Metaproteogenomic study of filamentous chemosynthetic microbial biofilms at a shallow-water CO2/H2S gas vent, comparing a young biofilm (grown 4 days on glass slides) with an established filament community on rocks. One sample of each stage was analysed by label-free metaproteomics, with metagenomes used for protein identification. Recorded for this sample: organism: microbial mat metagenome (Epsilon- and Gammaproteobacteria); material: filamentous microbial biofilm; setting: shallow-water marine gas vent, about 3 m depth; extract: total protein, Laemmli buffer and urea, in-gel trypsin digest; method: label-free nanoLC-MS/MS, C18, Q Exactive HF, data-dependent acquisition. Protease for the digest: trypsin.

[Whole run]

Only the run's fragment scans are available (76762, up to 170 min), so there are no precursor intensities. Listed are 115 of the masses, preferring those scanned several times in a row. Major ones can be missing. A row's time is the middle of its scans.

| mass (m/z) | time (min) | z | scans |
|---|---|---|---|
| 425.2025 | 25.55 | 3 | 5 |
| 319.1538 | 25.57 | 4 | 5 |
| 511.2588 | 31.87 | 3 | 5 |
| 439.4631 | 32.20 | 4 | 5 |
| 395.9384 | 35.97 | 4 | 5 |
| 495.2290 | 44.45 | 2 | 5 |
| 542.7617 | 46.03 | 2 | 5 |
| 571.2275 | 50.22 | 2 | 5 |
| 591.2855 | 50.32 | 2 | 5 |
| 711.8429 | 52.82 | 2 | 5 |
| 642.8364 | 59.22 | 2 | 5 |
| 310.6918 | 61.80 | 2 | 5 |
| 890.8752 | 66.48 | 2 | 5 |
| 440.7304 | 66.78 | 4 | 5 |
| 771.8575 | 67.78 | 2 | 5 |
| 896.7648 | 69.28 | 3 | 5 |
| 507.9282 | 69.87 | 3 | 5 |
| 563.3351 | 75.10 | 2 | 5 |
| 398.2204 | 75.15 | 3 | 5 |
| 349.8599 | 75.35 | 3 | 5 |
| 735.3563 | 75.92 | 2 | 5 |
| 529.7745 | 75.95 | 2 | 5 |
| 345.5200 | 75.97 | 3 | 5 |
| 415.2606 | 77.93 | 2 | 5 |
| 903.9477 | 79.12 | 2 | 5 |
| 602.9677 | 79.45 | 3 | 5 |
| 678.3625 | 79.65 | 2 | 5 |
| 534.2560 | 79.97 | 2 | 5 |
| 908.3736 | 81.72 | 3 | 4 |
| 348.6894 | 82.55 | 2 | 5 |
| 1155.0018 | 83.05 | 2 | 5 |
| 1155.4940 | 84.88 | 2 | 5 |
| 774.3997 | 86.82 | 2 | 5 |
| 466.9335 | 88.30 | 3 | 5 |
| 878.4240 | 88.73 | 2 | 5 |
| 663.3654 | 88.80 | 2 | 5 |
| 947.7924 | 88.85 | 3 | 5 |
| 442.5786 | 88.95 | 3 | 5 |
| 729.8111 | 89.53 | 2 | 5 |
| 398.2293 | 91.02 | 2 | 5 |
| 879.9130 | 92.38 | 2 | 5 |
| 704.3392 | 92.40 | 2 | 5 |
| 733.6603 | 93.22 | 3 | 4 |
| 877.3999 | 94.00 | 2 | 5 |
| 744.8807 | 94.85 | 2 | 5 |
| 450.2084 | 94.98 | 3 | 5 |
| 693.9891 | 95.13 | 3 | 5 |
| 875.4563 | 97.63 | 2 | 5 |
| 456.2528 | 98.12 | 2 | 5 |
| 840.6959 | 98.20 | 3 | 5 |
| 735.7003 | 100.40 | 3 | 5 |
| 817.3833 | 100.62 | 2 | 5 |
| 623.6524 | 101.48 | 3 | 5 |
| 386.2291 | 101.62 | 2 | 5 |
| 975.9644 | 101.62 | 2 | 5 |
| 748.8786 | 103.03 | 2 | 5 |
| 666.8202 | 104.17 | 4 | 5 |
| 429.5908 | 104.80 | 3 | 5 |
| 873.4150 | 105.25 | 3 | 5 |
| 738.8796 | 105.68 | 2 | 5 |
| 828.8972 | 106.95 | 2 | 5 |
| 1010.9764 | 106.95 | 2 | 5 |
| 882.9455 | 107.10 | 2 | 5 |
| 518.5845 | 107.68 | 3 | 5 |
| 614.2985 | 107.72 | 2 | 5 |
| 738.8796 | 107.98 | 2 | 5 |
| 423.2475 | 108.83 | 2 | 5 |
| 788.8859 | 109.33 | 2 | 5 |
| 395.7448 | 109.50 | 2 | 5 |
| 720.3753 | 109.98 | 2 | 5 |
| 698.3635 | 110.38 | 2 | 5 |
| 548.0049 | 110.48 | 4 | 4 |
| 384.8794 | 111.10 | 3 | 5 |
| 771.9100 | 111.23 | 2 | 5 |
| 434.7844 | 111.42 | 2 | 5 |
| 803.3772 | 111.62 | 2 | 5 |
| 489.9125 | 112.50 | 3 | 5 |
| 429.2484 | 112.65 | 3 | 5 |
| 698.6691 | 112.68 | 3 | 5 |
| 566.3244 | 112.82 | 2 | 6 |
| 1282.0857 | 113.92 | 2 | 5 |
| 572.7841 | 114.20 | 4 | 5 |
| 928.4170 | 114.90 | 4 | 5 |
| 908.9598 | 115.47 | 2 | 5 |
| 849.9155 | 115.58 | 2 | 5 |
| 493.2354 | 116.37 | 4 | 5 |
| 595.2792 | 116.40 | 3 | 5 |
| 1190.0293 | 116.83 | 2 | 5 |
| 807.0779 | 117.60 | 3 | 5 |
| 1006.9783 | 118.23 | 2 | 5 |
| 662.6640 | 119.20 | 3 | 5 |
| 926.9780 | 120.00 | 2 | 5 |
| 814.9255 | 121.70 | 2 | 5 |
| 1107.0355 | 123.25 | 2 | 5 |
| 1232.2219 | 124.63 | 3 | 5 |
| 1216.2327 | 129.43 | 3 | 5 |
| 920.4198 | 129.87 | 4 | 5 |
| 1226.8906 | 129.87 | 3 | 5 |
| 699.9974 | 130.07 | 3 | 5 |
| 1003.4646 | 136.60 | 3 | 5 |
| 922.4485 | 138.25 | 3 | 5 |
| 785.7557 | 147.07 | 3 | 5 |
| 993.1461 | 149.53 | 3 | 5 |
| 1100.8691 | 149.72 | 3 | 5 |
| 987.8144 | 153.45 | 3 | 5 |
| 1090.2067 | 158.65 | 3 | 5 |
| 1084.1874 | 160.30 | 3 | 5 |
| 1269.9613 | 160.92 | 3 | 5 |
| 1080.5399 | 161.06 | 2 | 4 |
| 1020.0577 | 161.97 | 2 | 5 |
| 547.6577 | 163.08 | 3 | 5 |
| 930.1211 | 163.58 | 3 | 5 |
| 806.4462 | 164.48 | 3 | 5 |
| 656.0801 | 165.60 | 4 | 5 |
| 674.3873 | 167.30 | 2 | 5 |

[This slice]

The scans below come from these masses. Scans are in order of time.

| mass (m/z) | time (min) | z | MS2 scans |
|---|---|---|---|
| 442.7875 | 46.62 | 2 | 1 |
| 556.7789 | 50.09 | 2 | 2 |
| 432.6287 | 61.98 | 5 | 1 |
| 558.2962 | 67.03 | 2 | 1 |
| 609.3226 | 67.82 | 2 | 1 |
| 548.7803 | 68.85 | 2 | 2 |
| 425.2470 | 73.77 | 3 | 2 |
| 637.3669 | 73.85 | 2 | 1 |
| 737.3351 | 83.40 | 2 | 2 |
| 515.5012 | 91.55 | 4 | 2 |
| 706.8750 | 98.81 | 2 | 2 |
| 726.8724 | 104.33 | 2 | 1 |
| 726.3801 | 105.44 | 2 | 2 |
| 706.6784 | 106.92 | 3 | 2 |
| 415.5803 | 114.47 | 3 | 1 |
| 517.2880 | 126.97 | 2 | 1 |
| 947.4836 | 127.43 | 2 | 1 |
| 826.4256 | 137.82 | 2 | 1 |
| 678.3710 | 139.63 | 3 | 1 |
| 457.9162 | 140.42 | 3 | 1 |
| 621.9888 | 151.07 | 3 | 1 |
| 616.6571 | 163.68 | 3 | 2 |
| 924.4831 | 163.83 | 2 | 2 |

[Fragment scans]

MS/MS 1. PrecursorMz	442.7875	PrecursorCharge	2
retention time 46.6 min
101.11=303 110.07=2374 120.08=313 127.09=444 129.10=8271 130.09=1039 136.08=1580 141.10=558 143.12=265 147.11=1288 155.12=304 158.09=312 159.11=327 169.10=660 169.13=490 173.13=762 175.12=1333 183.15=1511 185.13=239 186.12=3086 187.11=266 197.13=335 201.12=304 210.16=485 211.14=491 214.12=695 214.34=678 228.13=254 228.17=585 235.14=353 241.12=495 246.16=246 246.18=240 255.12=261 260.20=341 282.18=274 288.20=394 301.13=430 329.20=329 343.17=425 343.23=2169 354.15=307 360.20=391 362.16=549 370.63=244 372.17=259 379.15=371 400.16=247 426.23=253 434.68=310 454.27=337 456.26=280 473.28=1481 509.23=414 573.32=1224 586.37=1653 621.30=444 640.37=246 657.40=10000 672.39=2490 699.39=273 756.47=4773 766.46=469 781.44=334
Best hit: KVAIINAR (prob. 0.99)
Interpreted peaks:
101.11: a1
158.09: y1-NH3
175.12: y1
210.16: b2-H2O
211.14: b2-NH3
228.17: b2
246.16: y2
282.18: b3-NH3
343.17: y3-NH3
360.20: y3
456.26: y4-NH3
473.28: y4
586.37: y5
640.37: y6-NH3
657.40: y6
756.47: y7

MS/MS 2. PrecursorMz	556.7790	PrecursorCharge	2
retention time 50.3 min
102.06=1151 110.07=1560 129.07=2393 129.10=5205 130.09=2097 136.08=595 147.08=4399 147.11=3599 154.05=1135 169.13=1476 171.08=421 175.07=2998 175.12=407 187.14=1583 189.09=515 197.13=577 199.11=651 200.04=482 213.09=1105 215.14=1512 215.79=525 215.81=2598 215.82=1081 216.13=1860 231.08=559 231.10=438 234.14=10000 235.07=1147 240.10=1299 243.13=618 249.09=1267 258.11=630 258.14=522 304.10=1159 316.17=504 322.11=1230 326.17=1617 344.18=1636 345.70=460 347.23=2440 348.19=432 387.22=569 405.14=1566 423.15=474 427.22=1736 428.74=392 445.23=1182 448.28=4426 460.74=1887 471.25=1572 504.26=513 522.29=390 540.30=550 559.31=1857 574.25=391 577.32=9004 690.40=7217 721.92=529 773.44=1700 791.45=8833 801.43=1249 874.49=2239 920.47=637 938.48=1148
Best hit: SSM[Oxidation]TIETISK (prob. 0.99)
Interpreted peaks:
102.06: Imm-E
129.10: y1-H2O
130.09: y1-NH3
147.08: a2
147.11: y1
175.07: b2
187.14: int(TI-CO)
197.13: int(TI-H2O)
213.09: int(ET-H2O)
215.14: int(TI)
216.13: y2-H2O
231.08: int(M[Oxidation]T-H2O)
231.10: int(ET)
234.14: y2
235.07: int(SM[Oxidation])
243.13: int(IE)
249.09: int(M[Oxidation]T)
258.11: b3-CH4SO
304.10: b3-H2O
322.11: b3
326.17: int(TIE-H2O)
344.18: int(TIE)
345.70: y6++
347.23: y3
387.22: y7-H2O++
405.14: b4-H2O
423.15: b4
445.23: int(TIET)
448.28: y4
460.74: y8-H2O++
504.26: y9-H2O++
559.31: y5-H2O
577.32: y5
690.40: y6
773.44: y7-H2O
791.45: y7
874.49: y8-CH4SO
920.47: y8-H2O
938.48: y8

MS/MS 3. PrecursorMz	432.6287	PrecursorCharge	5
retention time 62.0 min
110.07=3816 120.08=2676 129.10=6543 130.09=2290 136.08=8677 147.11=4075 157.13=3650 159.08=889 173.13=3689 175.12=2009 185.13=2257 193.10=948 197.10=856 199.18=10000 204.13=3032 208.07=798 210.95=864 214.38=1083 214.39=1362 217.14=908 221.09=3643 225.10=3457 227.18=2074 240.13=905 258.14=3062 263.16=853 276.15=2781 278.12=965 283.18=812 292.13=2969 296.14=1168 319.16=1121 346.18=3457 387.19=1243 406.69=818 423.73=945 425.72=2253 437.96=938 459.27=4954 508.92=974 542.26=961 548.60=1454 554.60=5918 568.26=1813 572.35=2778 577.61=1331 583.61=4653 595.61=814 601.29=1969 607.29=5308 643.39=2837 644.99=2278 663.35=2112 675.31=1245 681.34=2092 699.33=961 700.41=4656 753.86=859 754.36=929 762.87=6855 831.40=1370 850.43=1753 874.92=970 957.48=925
Best hit: IILASHYERPEPGKYEEK (prob. 0.99)
Interpreted peaks:
110.07: Imm-H
129.10: y1-H2O
130.09: y1-NH3
136.08: Imm-Y
147.11: y1
157.13: int(LA-CO)
159.08: int(AS)
185.13: int(LA)
197.10: int(SH-CO)
199.18: a2
225.10: int(SH)
227.18: b2
258.14: y2-H2O
276.15: y2
278.12: int(ASH-H2O)
283.18: int(PGK)
296.14: int(ASH)
387.19: y3-H2O
425.72: y7++
508.92: y12+++
554.60: y13+++
568.26: y4
583.61: y14+++
607.29: y15+++
644.99: y16+++
681.34: y11++
753.86: y12-H2O++
754.36: y12-NH3++
762.87: y12++
831.40: y13++
850.43: y7
874.92: y14++

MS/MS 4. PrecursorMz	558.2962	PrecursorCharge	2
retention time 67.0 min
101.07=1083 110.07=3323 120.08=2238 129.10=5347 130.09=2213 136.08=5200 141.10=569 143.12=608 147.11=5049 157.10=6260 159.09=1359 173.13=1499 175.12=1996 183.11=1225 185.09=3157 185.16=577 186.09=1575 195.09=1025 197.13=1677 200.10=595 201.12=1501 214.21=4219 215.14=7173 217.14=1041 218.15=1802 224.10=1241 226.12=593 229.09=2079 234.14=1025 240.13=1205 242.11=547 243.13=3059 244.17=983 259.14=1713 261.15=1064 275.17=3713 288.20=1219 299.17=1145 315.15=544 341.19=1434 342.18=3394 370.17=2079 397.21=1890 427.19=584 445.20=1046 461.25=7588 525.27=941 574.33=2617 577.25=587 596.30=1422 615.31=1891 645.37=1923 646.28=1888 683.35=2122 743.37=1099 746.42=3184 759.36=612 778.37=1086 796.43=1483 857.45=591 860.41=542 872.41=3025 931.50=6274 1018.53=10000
Best hit: PSGQTAIWGAK (prob. 0.99)
Interpreted peaks:
101.07: Imm-Q
129.10: y1-H2O
130.09: y1-NH3
147.11: y1
157.10: a2
159.09: Imm-W
185.09: b2
186.09: int(GQ)
201.12: y2-NH3
218.15: y2
224.10: b3-H2O
242.11: b3
275.17: y3
315.15: int(WGA)
342.18: a4
370.17: b4
461.25: y4
574.33: y5
645.37: y6
746.42: y7
857.45: y8-NH3
931.50: y9
1018.53: y10

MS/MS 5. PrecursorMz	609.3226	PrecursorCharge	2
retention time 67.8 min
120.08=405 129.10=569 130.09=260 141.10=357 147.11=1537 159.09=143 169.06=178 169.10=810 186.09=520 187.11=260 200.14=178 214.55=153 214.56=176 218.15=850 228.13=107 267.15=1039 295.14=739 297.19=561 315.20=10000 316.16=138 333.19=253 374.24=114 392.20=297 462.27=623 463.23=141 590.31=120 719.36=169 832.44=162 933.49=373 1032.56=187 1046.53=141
Best hit: GQVTLETDGGLK (prob. 0.99)
Interpreted peaks:
129.10: y1-H2O
130.09: y1-NH3
147.11: y1
169.06: b2-NH3
186.09: b2
228.13: int(GGL)
374.24: y4
590.31: y6
719.36: y7
832.44: y8
933.49: y9
1032.56: y10

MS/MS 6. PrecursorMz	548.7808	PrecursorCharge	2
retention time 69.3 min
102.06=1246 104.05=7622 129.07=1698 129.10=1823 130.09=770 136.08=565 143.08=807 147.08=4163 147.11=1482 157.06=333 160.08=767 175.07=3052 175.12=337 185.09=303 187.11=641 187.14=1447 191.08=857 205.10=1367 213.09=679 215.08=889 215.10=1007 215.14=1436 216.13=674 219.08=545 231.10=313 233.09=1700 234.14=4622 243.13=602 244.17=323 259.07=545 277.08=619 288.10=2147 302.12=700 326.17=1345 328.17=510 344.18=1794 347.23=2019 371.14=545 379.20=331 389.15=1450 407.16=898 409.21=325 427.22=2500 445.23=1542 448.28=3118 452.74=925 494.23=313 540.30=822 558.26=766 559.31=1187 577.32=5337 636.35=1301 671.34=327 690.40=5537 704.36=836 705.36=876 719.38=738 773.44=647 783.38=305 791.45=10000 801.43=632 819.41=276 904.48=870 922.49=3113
Relative to scan 2, the neutral mass is about 16.00 Da lighter. Recurring here: that scan's b2, y1, y2, y3, y4, y5, y6 and y7. Shifted by that mass: that scan's b4 to 407.16, y8 to 922.49.
Best hit: SSMTIETISK (prob. 0.99)
Interpreted peaks:
102.06: Imm-E
104.05: Imm-M
129.10: y1-H2O
130.09: y1-NH3
147.08: a2
147.11: y1
157.06: b2-H2O
175.07: b2
187.14: int(TI-CO)
191.08: int(SM-CO)
205.10: int(MT-CO)
213.09: int(ET-H2O)
215.08: int(MT-H2O)
215.14: int(TI)
216.13: y2-H2O
219.08: int(SM)
231.10: int(ET)
233.09: int(MT)
234.14: y2
243.13: int(IE)
288.10: b3-H2O
326.17: int(TIE-H2O)
344.18: int(TIE)
347.23: y3
389.15: b4-H2O
407.16: b4
445.23: int(TIET)
448.28: y4
452.74: y8-H2O++
559.31: y5-H2O
577.32: y5
690.40: y6
773.44: y7-H2O
791.45: y7
904.48: y8-H2O
922.49: y8

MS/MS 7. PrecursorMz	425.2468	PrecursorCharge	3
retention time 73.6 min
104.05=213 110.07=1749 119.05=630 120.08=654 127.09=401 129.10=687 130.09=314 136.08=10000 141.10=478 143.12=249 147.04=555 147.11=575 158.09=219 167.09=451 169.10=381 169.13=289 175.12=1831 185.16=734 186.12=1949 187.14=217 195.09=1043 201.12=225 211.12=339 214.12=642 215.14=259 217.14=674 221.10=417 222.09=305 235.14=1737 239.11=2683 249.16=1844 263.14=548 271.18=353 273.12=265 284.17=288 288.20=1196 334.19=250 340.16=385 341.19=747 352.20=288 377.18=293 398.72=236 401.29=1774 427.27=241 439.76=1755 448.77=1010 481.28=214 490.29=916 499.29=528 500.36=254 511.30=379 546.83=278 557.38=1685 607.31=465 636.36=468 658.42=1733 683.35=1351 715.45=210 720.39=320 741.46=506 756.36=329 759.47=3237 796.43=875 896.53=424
Best hit: YITHTTGVILR (prob. 0.50) or YLTHTTGVILR (prob. 0.50)
Interpreted peaks (top candidate):
110.07: Imm-H
136.08: Imm-Y
158.09: y1-NH3
175.12: y1
187.14: int(IT-CO)
211.12: int(TH-CO)
215.14: int(IT)
221.10: int(TH-H2O)
239.11: int(TH)
249.16: a2
271.18: y2-NH3
288.20: y2
334.19: int(ITH-H2O)
340.16: int(THT)
352.20: int(ITH)
401.29: y3
439.76: y8-H2O++
448.77: y8++
490.29: y9-H2O++
499.29: y9++
500.36: y4
546.83: y10-H2O++
557.38: y5
658.42: y6
741.46: y7-H2O
756.36: b7-H2O
759.47: y7
896.53: y8
Likely co-fragmented peptide: NVYVIGDAVGHK/3 at m/z 424.56, with y1 147.11, y2 284.17, y3 341.19, b3 377.18, y5 511.30, y7 683.35, y8 796.43

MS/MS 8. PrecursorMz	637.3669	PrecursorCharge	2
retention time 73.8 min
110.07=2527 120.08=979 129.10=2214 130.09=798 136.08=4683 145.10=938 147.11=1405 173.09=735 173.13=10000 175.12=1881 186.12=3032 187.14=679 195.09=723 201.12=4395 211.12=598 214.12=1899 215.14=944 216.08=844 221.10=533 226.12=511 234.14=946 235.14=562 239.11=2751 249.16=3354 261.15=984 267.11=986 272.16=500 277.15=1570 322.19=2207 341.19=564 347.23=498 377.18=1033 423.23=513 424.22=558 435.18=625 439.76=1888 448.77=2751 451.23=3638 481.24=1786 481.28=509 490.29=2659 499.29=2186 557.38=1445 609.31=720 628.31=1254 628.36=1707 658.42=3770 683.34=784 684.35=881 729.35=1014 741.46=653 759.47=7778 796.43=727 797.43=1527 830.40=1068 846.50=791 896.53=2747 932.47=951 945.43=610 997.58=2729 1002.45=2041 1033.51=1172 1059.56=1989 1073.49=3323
Best hit: YITHTTGVILR (prob. 0.50) or YLTHTTGVILR (prob. 0.50)
Interpreted peaks (top candidate):
110.07: Imm-H
136.08: Imm-Y
175.12: y1
249.16: a2
277.15: b2
439.76: y8-H2O++
448.77: y8++
490.29: y9-H2O++
499.29: y9++
557.38: y5
628.36: precursor-H2O++
658.42: y6
741.46: y7-H2O
759.47: y7
896.53: y8
997.58: y9

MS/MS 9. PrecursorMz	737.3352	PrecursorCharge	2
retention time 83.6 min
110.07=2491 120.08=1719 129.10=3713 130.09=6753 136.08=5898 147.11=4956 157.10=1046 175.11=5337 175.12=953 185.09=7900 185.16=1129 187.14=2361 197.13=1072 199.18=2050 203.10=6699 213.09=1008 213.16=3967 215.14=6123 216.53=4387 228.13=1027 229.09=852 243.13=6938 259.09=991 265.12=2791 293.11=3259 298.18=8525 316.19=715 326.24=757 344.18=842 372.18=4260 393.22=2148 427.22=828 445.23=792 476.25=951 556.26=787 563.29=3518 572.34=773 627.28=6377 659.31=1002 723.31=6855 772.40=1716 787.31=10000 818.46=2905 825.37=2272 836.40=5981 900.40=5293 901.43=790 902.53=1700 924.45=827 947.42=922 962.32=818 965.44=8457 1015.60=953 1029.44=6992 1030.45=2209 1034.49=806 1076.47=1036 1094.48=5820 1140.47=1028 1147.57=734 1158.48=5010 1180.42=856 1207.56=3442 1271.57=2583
Best hit: TTLEELC[Carbamidomethyl]AM[Dioxidation]M[Oxidation]VK (prob. 0.90)
Interpreted peaks:
129.10: y1-H2O
130.09: y1-NH3
147.11: y1
175.11: a2
185.09: b2-H2O
187.14: int(TL-CO)
197.13: int(TL-H2O)
203.10: b2
215.14: int(TL)
243.13: int(LE)
259.09: int(EE)
298.18: b3-H2O
316.19: b3
344.18: int(TLE)
372.18: int(LEE)
393.22: y3
427.22: b4-H2O
445.23: b4
563.29: y5-CH4SO
627.28: y5
723.31: y6-CH4SO
787.31: y6
836.40: y7-CH4SO
900.40: y7
965.44: y8-CH4SO
1029.44: y8
1094.48: y9-CH4SO
1140.47: y9-H2O
1158.48: y9
1207.56: y10-CH4SO
1271.57: y10

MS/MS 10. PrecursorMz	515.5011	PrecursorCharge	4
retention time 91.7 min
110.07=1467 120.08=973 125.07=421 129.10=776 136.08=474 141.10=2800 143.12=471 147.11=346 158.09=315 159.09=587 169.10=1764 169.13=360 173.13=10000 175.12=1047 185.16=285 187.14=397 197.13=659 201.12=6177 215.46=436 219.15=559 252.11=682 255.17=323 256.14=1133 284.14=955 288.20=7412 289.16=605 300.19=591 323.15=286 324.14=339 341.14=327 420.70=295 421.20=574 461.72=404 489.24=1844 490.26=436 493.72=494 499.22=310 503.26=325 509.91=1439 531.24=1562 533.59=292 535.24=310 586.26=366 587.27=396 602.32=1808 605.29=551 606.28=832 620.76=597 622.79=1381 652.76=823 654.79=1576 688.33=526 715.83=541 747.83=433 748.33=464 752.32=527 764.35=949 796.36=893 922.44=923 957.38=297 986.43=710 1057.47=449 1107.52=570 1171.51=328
Best hit: SLVPAPWHNAPHM[Oxidation]DSDLR (prob. 0.99)
Interpreted peaks:
110.07: Imm-H
141.10: int(PA-CO)
158.09: y1-NH3
159.09: Imm-W
169.10: int(PA)
169.13: int(VP-CO)
173.13: a2
175.12: y1
197.13: int(VP)
201.12: b2
252.11: int(HN)
256.14: int(PW-CO)
284.14: int(PW)
288.20: y2
300.19: b3
323.15: int(HNA)
324.14: int(WH)
421.20: int(PWH)
461.72: y8-CH4SO++
490.26: y4
493.72: y8++
531.24: y13+++
535.24: int(PWHN)
586.26: y10++
587.27: y15+++
605.29: y5
606.28: int(PWHNA)
622.79: y11-CH4SO++
654.79: y11++
688.33: y6-CH4SO
715.83: y12-CH4SO++
747.83: y12++
748.33: y12++ isotope
752.32: y6
764.35: y13-CH4SO++
796.36: y13++
922.44: y8-CH4SO
986.43: y8
1057.47: y9
1107.52: y10-CH4SO
1171.51: y10

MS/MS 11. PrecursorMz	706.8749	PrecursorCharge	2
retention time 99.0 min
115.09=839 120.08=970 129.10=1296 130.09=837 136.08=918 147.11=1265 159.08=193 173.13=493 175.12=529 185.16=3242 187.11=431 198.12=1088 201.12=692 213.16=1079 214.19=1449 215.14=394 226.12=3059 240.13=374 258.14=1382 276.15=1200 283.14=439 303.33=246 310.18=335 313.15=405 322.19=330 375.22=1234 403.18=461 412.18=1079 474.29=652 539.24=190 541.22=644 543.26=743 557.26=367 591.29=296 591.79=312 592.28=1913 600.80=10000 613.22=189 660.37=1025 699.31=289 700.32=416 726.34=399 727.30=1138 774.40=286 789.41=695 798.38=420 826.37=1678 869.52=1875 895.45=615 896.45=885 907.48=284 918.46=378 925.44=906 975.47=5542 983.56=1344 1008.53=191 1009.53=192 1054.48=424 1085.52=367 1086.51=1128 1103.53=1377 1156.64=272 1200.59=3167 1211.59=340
Best hit: IVPQGEEWVVEK (prob. 0.99)
Interpreted peaks:
129.10: y1-H2O
130.09: y1-NH3
147.11: y1
185.16: a2
198.12: int(PQ-CO)
213.16: b2
226.12: int(PQ)
258.14: y2-H2O
276.15: y2
283.14: int(PQG)
375.22: y3
412.18: int(PQGE)
474.29: y4
541.22: int(PQGEE)
543.26: y9-H2O++
591.79: y10-H2O++
592.28: y10-NH3++
600.80: y10++
660.37: y5
727.30: int(PQGEEW)
789.41: y6
918.46: y7
975.47: y8
1085.52: y9-H2O
1086.51: y9-NH3
1103.53: y9
1200.59: y10

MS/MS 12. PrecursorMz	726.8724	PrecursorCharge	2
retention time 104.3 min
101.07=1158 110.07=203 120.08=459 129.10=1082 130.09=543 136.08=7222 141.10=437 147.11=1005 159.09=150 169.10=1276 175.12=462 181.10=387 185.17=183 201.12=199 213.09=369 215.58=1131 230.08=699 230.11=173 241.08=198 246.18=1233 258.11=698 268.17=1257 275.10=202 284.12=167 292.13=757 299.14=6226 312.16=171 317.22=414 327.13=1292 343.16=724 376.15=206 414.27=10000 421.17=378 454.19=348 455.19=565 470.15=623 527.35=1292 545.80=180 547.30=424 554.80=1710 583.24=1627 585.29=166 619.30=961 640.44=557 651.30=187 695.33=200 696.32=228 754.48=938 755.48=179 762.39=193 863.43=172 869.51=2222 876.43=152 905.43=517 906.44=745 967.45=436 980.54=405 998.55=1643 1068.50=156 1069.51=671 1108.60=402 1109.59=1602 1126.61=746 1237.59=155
Best hit: YYQEN[Deamidated]NLLPAVK (prob. 0.85) or YYQENN[Deamidated]LLPAVK (prob. 0.10)
Interpreted peaks (top candidate):
101.07: Imm-Q
129.10: y1-H2O
130.09: y1-NH3
136.08: Imm-Y
141.10: int(PA-CO)
147.11: y1
169.10: int(PA)
230.08: int(N[Deamidated]N)
230.11: int(QE-CO)
246.18: y2
258.11: int(QE)
268.17: int(PAV)
292.13: int(YQ)
299.14: a2
317.22: y3
327.13: b2
343.16: int(N[Deamidated]NL)
414.27: y4
421.17: int(YQE)
455.19: b3
527.35: y5
554.80: y10-H2O++
640.44: y6
754.48: y7
869.51: y8
980.54: y9-H2O
998.55: y9
1108.60: y10-H2O
1109.59: y10-NH3
1126.61: y10

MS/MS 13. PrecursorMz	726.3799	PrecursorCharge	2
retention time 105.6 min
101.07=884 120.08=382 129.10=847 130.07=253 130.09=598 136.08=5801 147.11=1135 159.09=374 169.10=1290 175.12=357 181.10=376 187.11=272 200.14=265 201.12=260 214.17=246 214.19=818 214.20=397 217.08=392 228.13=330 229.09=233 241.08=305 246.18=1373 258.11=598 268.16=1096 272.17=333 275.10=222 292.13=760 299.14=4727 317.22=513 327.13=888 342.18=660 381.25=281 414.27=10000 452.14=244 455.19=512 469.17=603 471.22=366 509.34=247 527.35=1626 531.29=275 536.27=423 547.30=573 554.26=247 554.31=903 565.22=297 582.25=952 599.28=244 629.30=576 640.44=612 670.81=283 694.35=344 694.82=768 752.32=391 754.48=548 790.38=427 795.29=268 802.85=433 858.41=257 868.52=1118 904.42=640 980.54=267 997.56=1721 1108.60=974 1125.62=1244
Compared with scan 12, the neutral mass is about 0.98 Da lighter. Recurring here: scan 12's b3, y1, y2, y3, y4, y5, y6 and y7. Shifted by that mass: that scan's y8 to 868.52, y9 to 997.56, y10 to 1125.62.
Best hit: YYQENNLLPAVK (prob. 0.99)
Interpreted peaks:
101.07: Imm-Q
129.10: y1-H2O
130.09: y1-NH3
136.08: Imm-Y
147.11: y1
169.10: int(PA)
200.14: int(NL-CO)
228.13: int(NL)
229.09: int(NN)
246.18: y2
258.11: int(QE)
268.16: int(PAV)
292.13: int(YQ)
299.14: a2
317.22: y3
327.13: b2
342.18: int(NNL)
381.25: int(LPAV)
414.27: y4
455.19: b3
471.22: int(ENNL)
527.35: y5
554.31: y10-H2O++
640.44: y6
754.48: y7
795.29: b6-NH3
868.52: y8
980.54: y9-NH3
997.56: y9
1108.60: y10-NH3
1125.62: y10

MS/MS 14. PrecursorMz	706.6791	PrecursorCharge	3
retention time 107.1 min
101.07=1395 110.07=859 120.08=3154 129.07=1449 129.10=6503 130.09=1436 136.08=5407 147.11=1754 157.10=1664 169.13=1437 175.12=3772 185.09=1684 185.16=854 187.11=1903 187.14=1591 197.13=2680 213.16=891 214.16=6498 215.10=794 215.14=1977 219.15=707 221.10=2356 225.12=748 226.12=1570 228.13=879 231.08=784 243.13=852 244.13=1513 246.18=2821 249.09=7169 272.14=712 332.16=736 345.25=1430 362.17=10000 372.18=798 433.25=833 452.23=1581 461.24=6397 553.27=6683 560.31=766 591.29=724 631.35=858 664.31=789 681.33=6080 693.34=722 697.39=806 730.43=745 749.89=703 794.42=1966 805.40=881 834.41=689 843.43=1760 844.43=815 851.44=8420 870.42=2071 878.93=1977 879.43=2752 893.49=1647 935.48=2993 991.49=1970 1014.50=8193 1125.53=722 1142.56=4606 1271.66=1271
Best hit: M[Oxidation]TLEELDKQYGLQTYNR (prob. 0.99)
Interpreted peaks:
101.07: Imm-Q
136.08: Imm-Y
175.12: y1
185.09: b2-CH4SO
187.14: int(TL-CO)
197.13: int(TL-H2O)
215.14: int(TL)
221.10: a2
225.12: int(LE-H2O)
231.08: b2-H2O
243.13: int(LE)
244.13: int(DK)
249.09: b2
272.14: y2-NH3
332.16: y5-H2O++
362.17: b3
372.18: int(LEE)
452.23: y3
553.27: y4
664.31: y5-NH3
681.33: y5
693.34: y11++
749.89: y12++
794.42: y6
805.40: y13-H2O++
834.41: y7-NH3
851.44: y7
870.42: y14-NH3++
878.93: y14++
879.43: y14++ isotope
935.48: y15++
1014.50: y8
1125.53: y9-NH3
1142.56: y9

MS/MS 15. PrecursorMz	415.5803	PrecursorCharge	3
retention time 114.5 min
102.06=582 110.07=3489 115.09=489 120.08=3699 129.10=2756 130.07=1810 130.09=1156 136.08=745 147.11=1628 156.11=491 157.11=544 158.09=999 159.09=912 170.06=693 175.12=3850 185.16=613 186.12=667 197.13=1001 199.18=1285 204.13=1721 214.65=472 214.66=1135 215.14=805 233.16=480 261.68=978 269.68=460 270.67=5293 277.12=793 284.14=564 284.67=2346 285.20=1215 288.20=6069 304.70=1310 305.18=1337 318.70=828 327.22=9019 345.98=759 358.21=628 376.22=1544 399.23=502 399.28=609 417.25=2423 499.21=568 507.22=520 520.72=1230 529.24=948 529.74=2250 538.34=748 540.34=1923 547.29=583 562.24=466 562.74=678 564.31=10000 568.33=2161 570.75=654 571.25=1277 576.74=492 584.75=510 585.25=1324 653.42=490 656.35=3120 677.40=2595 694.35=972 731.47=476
Best hit: RKPWIFELR (prob. 0.99)
Interpreted peaks:
102.06: Imm-E
120.08: Imm-F
157.11: y1-H2O
158.09: y1-NH3
159.09: Imm-W
175.12: y1
284.67: b4++
285.20: b2
288.20: y2
399.23: y3-H2O
417.25: y3
540.34: a4
547.29: y4-NH3
564.31: y4
568.33: b4
677.40: y5

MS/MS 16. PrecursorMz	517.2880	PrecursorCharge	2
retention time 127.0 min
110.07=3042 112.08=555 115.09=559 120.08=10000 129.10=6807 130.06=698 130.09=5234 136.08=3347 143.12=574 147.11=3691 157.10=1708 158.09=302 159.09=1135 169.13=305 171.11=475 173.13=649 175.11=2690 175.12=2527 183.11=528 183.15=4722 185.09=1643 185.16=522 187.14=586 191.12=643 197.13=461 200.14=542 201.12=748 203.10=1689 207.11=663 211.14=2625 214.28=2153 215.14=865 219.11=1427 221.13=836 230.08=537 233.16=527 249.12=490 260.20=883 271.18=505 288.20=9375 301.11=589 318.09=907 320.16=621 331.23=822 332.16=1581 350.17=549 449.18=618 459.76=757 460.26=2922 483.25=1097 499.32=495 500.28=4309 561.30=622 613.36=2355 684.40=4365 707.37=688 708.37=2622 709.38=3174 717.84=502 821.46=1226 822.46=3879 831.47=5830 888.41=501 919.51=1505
Best hit: TTFALPDLR (prob. 0.99)
Interpreted peaks:
120.08: Imm-F
158.09: y1-NH3
175.11: a2
175.12: y1
183.15: int(LP-CO)
185.09: b2-H2O
191.12: int(FA-CO)
203.10: b2
211.14: int(LP)
219.11: int(FA)
221.13: int(TF-CO)
249.12: int(TF)
271.18: y2-NH3
288.20: y2
320.16: int(TFA)
332.16: b3-H2O
350.17: b3
483.25: y4-NH3
500.28: y4
613.36: y5
684.40: y6
831.47: y7

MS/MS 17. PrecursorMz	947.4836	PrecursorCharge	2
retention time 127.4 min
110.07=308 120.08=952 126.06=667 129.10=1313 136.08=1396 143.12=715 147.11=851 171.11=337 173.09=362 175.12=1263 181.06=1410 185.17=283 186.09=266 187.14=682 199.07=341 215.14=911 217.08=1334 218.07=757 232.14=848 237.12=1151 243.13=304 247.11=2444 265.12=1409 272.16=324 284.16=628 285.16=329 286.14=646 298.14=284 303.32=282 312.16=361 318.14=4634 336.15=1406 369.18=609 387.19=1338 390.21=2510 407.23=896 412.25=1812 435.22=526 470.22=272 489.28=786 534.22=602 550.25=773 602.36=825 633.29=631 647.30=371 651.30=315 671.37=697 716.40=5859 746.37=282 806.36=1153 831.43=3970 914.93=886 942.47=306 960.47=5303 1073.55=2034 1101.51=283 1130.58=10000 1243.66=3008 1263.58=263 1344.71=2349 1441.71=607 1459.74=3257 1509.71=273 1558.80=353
Best hit: YTAVDTLGLEGNLVS[Formyl]TGR (prob. 0.45) or YTAVDTLGLEGNLVST[Formyl]GR (prob. 0.40) or other (prob. 0.15)
Interpreted peaks (top candidate):
136.08: Imm-Y
143.12: int(AV-CO)
171.11: int(AV)
173.09: int(TA)
175.12: y1
187.14: int(TL-CO)
199.07: int(DT-H2O)
215.14: int(TL)
217.08: int(DT)
232.14: y2
237.12: a2
243.13: int(LE)
247.11: b2-H2O
265.12: b2
272.16: int(TAV)
285.16: int(GNL)
286.14: int(AVD)
318.14: b3-H2O
336.15: b3
387.19: int(TAVD)
407.23: a4
435.22: b4
550.25: b5
633.29: b6-H2O
651.30: b6
746.37: b7-H2O
831.43: y8
942.47: y9-H2O
960.47: y9
1073.55: y10
1130.58: y11
1243.66: y12
1344.71: y13
1459.74: y14
1558.80: y15

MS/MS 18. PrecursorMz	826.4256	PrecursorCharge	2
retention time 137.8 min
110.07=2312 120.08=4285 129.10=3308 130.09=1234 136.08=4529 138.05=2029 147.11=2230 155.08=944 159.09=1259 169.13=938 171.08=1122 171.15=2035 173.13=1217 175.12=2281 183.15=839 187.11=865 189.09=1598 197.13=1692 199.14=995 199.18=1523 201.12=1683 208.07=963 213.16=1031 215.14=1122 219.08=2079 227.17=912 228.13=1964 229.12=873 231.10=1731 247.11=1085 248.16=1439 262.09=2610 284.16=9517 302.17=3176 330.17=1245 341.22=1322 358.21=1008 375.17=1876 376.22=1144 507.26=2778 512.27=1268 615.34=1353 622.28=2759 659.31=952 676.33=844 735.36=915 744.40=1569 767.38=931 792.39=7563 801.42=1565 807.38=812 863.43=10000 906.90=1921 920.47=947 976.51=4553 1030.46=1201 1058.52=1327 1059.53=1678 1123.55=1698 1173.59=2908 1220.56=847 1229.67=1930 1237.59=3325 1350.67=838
Best hit: none found

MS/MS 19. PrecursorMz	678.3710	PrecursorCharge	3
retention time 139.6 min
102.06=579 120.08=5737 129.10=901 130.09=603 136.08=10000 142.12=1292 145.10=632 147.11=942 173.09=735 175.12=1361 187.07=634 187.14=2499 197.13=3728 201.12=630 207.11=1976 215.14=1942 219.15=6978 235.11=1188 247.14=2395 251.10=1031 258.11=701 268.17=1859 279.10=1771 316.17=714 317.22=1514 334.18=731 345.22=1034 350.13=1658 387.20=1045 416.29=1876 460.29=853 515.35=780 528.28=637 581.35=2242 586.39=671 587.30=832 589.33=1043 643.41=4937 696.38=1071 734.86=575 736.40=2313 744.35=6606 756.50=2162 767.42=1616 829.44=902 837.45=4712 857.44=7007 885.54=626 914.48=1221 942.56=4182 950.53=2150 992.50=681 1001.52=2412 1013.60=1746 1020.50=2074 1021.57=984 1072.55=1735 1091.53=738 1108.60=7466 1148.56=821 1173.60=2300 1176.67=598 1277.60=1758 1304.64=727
Best hit: REEISEIYAGEIGAVVGLK (prob. 0.99)
Interpreted peaks:
102.06: Imm-E
129.10: y1-H2O
130.09: y1-NH3
136.08: Imm-Y
147.11: y1
258.11: int(AGE)
317.22: y3
387.20: a3
416.29: y4
515.35: y5
528.28: b4
586.39: y6
643.41: y7
744.35: b6
756.50: y8
829.44: a7
857.44: b7
885.54: y9
942.56: y10
992.50: a8
1013.60: y11
1020.50: b8
1091.53: b9
1148.56: b10
1176.67: y12
1277.60: b11

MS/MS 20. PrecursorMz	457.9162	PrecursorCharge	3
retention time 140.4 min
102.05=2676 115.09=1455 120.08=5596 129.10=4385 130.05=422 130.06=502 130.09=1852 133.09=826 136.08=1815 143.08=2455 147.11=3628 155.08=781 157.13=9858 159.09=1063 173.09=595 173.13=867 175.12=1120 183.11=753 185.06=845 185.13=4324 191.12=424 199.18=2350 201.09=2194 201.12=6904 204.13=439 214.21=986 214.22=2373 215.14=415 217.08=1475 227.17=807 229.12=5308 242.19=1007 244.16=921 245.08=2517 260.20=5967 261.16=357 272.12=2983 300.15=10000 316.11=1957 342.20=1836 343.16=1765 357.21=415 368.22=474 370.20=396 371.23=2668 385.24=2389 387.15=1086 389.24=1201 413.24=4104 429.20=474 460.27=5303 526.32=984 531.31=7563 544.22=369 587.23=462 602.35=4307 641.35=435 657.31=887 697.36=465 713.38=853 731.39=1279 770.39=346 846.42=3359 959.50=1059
Best hit: AIDLIDEAAAELK (prob. 0.99)
Interpreted peaks:
102.05: Imm-E
115.09: int(AA-CO)
129.10: y1-H2O
130.09: y1-NH3
143.08: int(AA)
147.11: y1
157.13: a2
173.09: int(EA-CO)
185.13: b2
199.18: int(LI-CO)
201.09: int(EA)
201.12: int(ID-CO)
217.08: int(DE-CO)
227.17: int(LI)
229.12: int(ID)
242.19: y2-H2O
245.08: int(DE)
260.20: y2
272.12: int(EAA)
300.15: b3
316.11: int(DEA)
342.20: int(IDL)
343.16: int(EAAA)
371.23: y3-H2O
385.24: a4
387.15: int(DEAA)
389.24: y3
413.24: b4
429.20: int(IDEA)
460.27: y4
526.32: b5
531.31: y5
602.35: y6
641.35: b6
713.38: y7-H2O
731.39: y7
770.39: b7
846.42: y8
959.50: y9

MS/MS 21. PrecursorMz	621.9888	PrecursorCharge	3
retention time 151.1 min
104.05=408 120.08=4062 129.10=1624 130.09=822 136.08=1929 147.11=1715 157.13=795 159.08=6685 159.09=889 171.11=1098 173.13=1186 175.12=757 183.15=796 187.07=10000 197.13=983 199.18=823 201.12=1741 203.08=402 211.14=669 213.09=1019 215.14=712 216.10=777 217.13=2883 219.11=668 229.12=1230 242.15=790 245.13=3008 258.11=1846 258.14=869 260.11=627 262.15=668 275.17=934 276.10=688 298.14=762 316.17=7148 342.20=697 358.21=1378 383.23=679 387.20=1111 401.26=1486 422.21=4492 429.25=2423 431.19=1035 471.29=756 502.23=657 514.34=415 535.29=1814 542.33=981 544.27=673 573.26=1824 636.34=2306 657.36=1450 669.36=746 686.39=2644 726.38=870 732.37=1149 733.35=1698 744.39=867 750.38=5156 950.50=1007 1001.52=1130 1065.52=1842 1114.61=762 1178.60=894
Best hit: DAAPFAILDSINTIM[Oxidation]QK (prob. 0.99)
Interpreted peaks:
104.05: Imm-M
120.08: Imm-F
129.10: y1-H2O
130.09: y1-NH3
147.11: y1
159.08: a2
173.13: int(SI-CO)
187.07: b2
197.13: int(TI-H2O)
201.12: int(SI)
215.14: int(TI)
216.10: int(NT)
217.13: int(PF-CO)
219.11: int(FA)
229.12: int(LD)
245.13: int(PF)
258.11: b3
258.14: y2-NH3
275.17: y2
276.10: int(M[Oxidation]Q)
316.17: int(APF)
342.20: int(ILD)
358.21: y3-CH4SO
387.20: int(AAPF)
422.21: y3
429.25: int(PFAI)
471.29: y4-CH4SO
502.23: b5
535.29: y4
542.33: int(PFAIL)
573.26: b6
636.34: y5
657.36: int(PFAILD)
732.37: y6-H2O
733.35: y6-NH3
750.38: y6
950.50: y8
1001.52: y9-CH4SO
1065.52: y9
1114.61: y10-CH4SO
1178.60: y10

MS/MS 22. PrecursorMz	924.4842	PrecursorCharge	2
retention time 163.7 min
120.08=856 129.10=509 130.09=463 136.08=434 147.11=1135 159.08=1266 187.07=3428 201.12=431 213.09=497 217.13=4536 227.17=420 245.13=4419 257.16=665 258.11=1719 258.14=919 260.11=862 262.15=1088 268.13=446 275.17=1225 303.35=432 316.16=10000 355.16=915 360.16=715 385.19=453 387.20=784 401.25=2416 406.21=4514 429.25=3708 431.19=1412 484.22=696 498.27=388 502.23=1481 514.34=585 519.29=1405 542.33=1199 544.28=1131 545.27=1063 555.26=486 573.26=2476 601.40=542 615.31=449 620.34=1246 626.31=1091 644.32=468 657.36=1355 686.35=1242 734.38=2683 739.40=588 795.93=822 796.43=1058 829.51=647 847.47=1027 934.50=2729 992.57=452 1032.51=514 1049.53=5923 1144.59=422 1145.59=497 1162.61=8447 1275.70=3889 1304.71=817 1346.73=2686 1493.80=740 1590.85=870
Relative to scan 21, the neutral mass is about 15.99 Da lighter. The peaks in common include scan 21's b2, b3, b5, b6, y1 and y2. Shifted by that mass: scan 21's y3 to 406.21, y4 to 519.29, y5 to 620.34, y6 to 734.38, y8 to 934.50.
Best hit: DAAPFAILDSINTIMQK (prob. 0.99)
Interpreted peaks:
120.08: Imm-F
129.10: y1-H2O
130.09: y1-NH3
147.11: y1
159.08: a2
187.07: b2
201.12: int(SI)
217.13: int(PF-CO)
245.13: int(PF)
257.16: y2-H2O
258.11: b3
258.14: y2-NH3
260.11: int(MQ)
275.17: y2
316.16: int(APF)
355.16: b4
387.20: int(AAPF)
406.21: y3
429.25: int(PFAI)
484.22: b5-H2O
502.23: b5
519.29: y4
542.33: int(PFAIL)
545.27: a6
555.26: b6-H2O
573.26: b6
620.34: y5
657.36: int(PFAILD)
686.35: b7
734.38: y6
795.93: y14++
796.43: y14++ isotope
847.47: y7
934.50: y8
1032.51: y9-NH3
1049.53: y9
1144.59: y10-H2O
1145.59: y10-NH3
1162.61: y10
1275.70: y11
1346.73: y12
1493.80: y13
1590.85: y14
Likely co-fragmented peptide: LLATEPNM[Oxidation]LLLDEPTNYLDLLSLR/3 at m/z 925.16, with b2 227.17, y5 601.40, b7 739.40, y7 829.51, y8 992.57, y11 1304.71

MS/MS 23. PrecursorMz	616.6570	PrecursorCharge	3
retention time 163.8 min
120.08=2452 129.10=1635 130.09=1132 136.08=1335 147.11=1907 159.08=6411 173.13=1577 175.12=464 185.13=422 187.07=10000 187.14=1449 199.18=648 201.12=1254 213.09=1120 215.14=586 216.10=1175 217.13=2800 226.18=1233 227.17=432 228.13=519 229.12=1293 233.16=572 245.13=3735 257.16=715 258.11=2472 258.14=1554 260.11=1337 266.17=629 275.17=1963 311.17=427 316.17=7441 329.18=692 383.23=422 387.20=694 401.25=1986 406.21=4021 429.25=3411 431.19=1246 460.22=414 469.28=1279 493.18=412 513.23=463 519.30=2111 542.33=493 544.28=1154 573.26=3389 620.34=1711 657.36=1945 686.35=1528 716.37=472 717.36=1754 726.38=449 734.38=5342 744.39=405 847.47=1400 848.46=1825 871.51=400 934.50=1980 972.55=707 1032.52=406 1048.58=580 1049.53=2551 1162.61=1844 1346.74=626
Same neutral mass as scan 22, in a different charge state and at about the same time. Recurring here: scan 22's y4, y5, y6, y7, y8, y9, y10 and y12.
Best hit: DAAPFAILDSINTIMQK (prob. 0.99)
Interpreted peaks:
120.08: Imm-F
129.10: y1-H2O
130.09: y1-NH3
147.11: y1
159.08: a2
173.13: int(SI-CO)
185.13: int(AI)
187.07: b2
187.14: int(TI-CO)
199.18: int(IL-CO)
201.12: int(SI)
215.14: int(TI)
216.10: int(NT)
217.13: int(PF-CO)
227.17: int(IL)
228.13: int(IN)
229.12: int(LD)
245.13: int(PF)
257.16: y2-H2O
258.11: b3
258.14: y2-NH3
260.11: int(MQ)
275.17: y2
311.17: int(INT-H2O)
316.17: int(APF)
329.18: int(INT)
387.20: int(AAPF)
406.21: y3
429.25: int(PFAI)
460.22: int(NTIM)
519.30: y4
542.33: int(PFAIL)
573.26: b6
620.34: y5
657.36: int(PFAILD)
686.35: b7
716.37: y6-H2O
717.36: y6-NH3
734.38: y6
847.47: y7
934.50: y8
1049.53: y9
1162.61: y10
1346.74: y12

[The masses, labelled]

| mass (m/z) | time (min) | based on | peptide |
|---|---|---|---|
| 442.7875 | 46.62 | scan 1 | KVAIINAR |
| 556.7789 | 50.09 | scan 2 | SSM[Oxidation]TIETISK |
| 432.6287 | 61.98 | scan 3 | IILASHYERPEPGKYEEK |
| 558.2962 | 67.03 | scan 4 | PSGQTAIWGAK |
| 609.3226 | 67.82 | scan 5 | GQVTLETDGGLK |
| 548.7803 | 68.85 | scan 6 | SSMTIETISK |
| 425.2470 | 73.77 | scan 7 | YITHTTGVILR (I or L uncertain) |
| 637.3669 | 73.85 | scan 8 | YITHTTGVILR (I or L uncertain) |
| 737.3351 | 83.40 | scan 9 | TTLEELC[Carbamidomethyl]AM[Dioxidation]M[Oxidation]VK |
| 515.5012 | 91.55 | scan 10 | SLVPAPWHNAPHM[Oxidation]DSDLR |
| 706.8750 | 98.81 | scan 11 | IVPQGEEWVVEK |
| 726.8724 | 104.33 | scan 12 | YYQEN[Deamidated]NLLPAVK (site uncertain) |
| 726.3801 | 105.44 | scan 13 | YYQENNLLPAVK |
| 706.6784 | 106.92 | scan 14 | M[Oxidation]TLEELDKQYGLQTYNR |
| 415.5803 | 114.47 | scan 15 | RKPWIFELR |
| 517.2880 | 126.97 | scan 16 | TTFALPDLR |
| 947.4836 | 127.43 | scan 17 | YTAVDTLGLEGNLVS[Formyl]TGR (site uncertain) |
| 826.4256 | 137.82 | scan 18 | unknown |
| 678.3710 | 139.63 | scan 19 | REEISEIYAGEIGAVVGLK |
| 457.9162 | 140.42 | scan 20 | AIDLIDEAAAELK |
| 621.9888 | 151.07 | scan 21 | DAAPFAILDSINTIM[Oxidation]QK |
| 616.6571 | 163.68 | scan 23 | DAAPFAILDSINTIMQK |
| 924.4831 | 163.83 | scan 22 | DAAPFAILDSINTIMQK |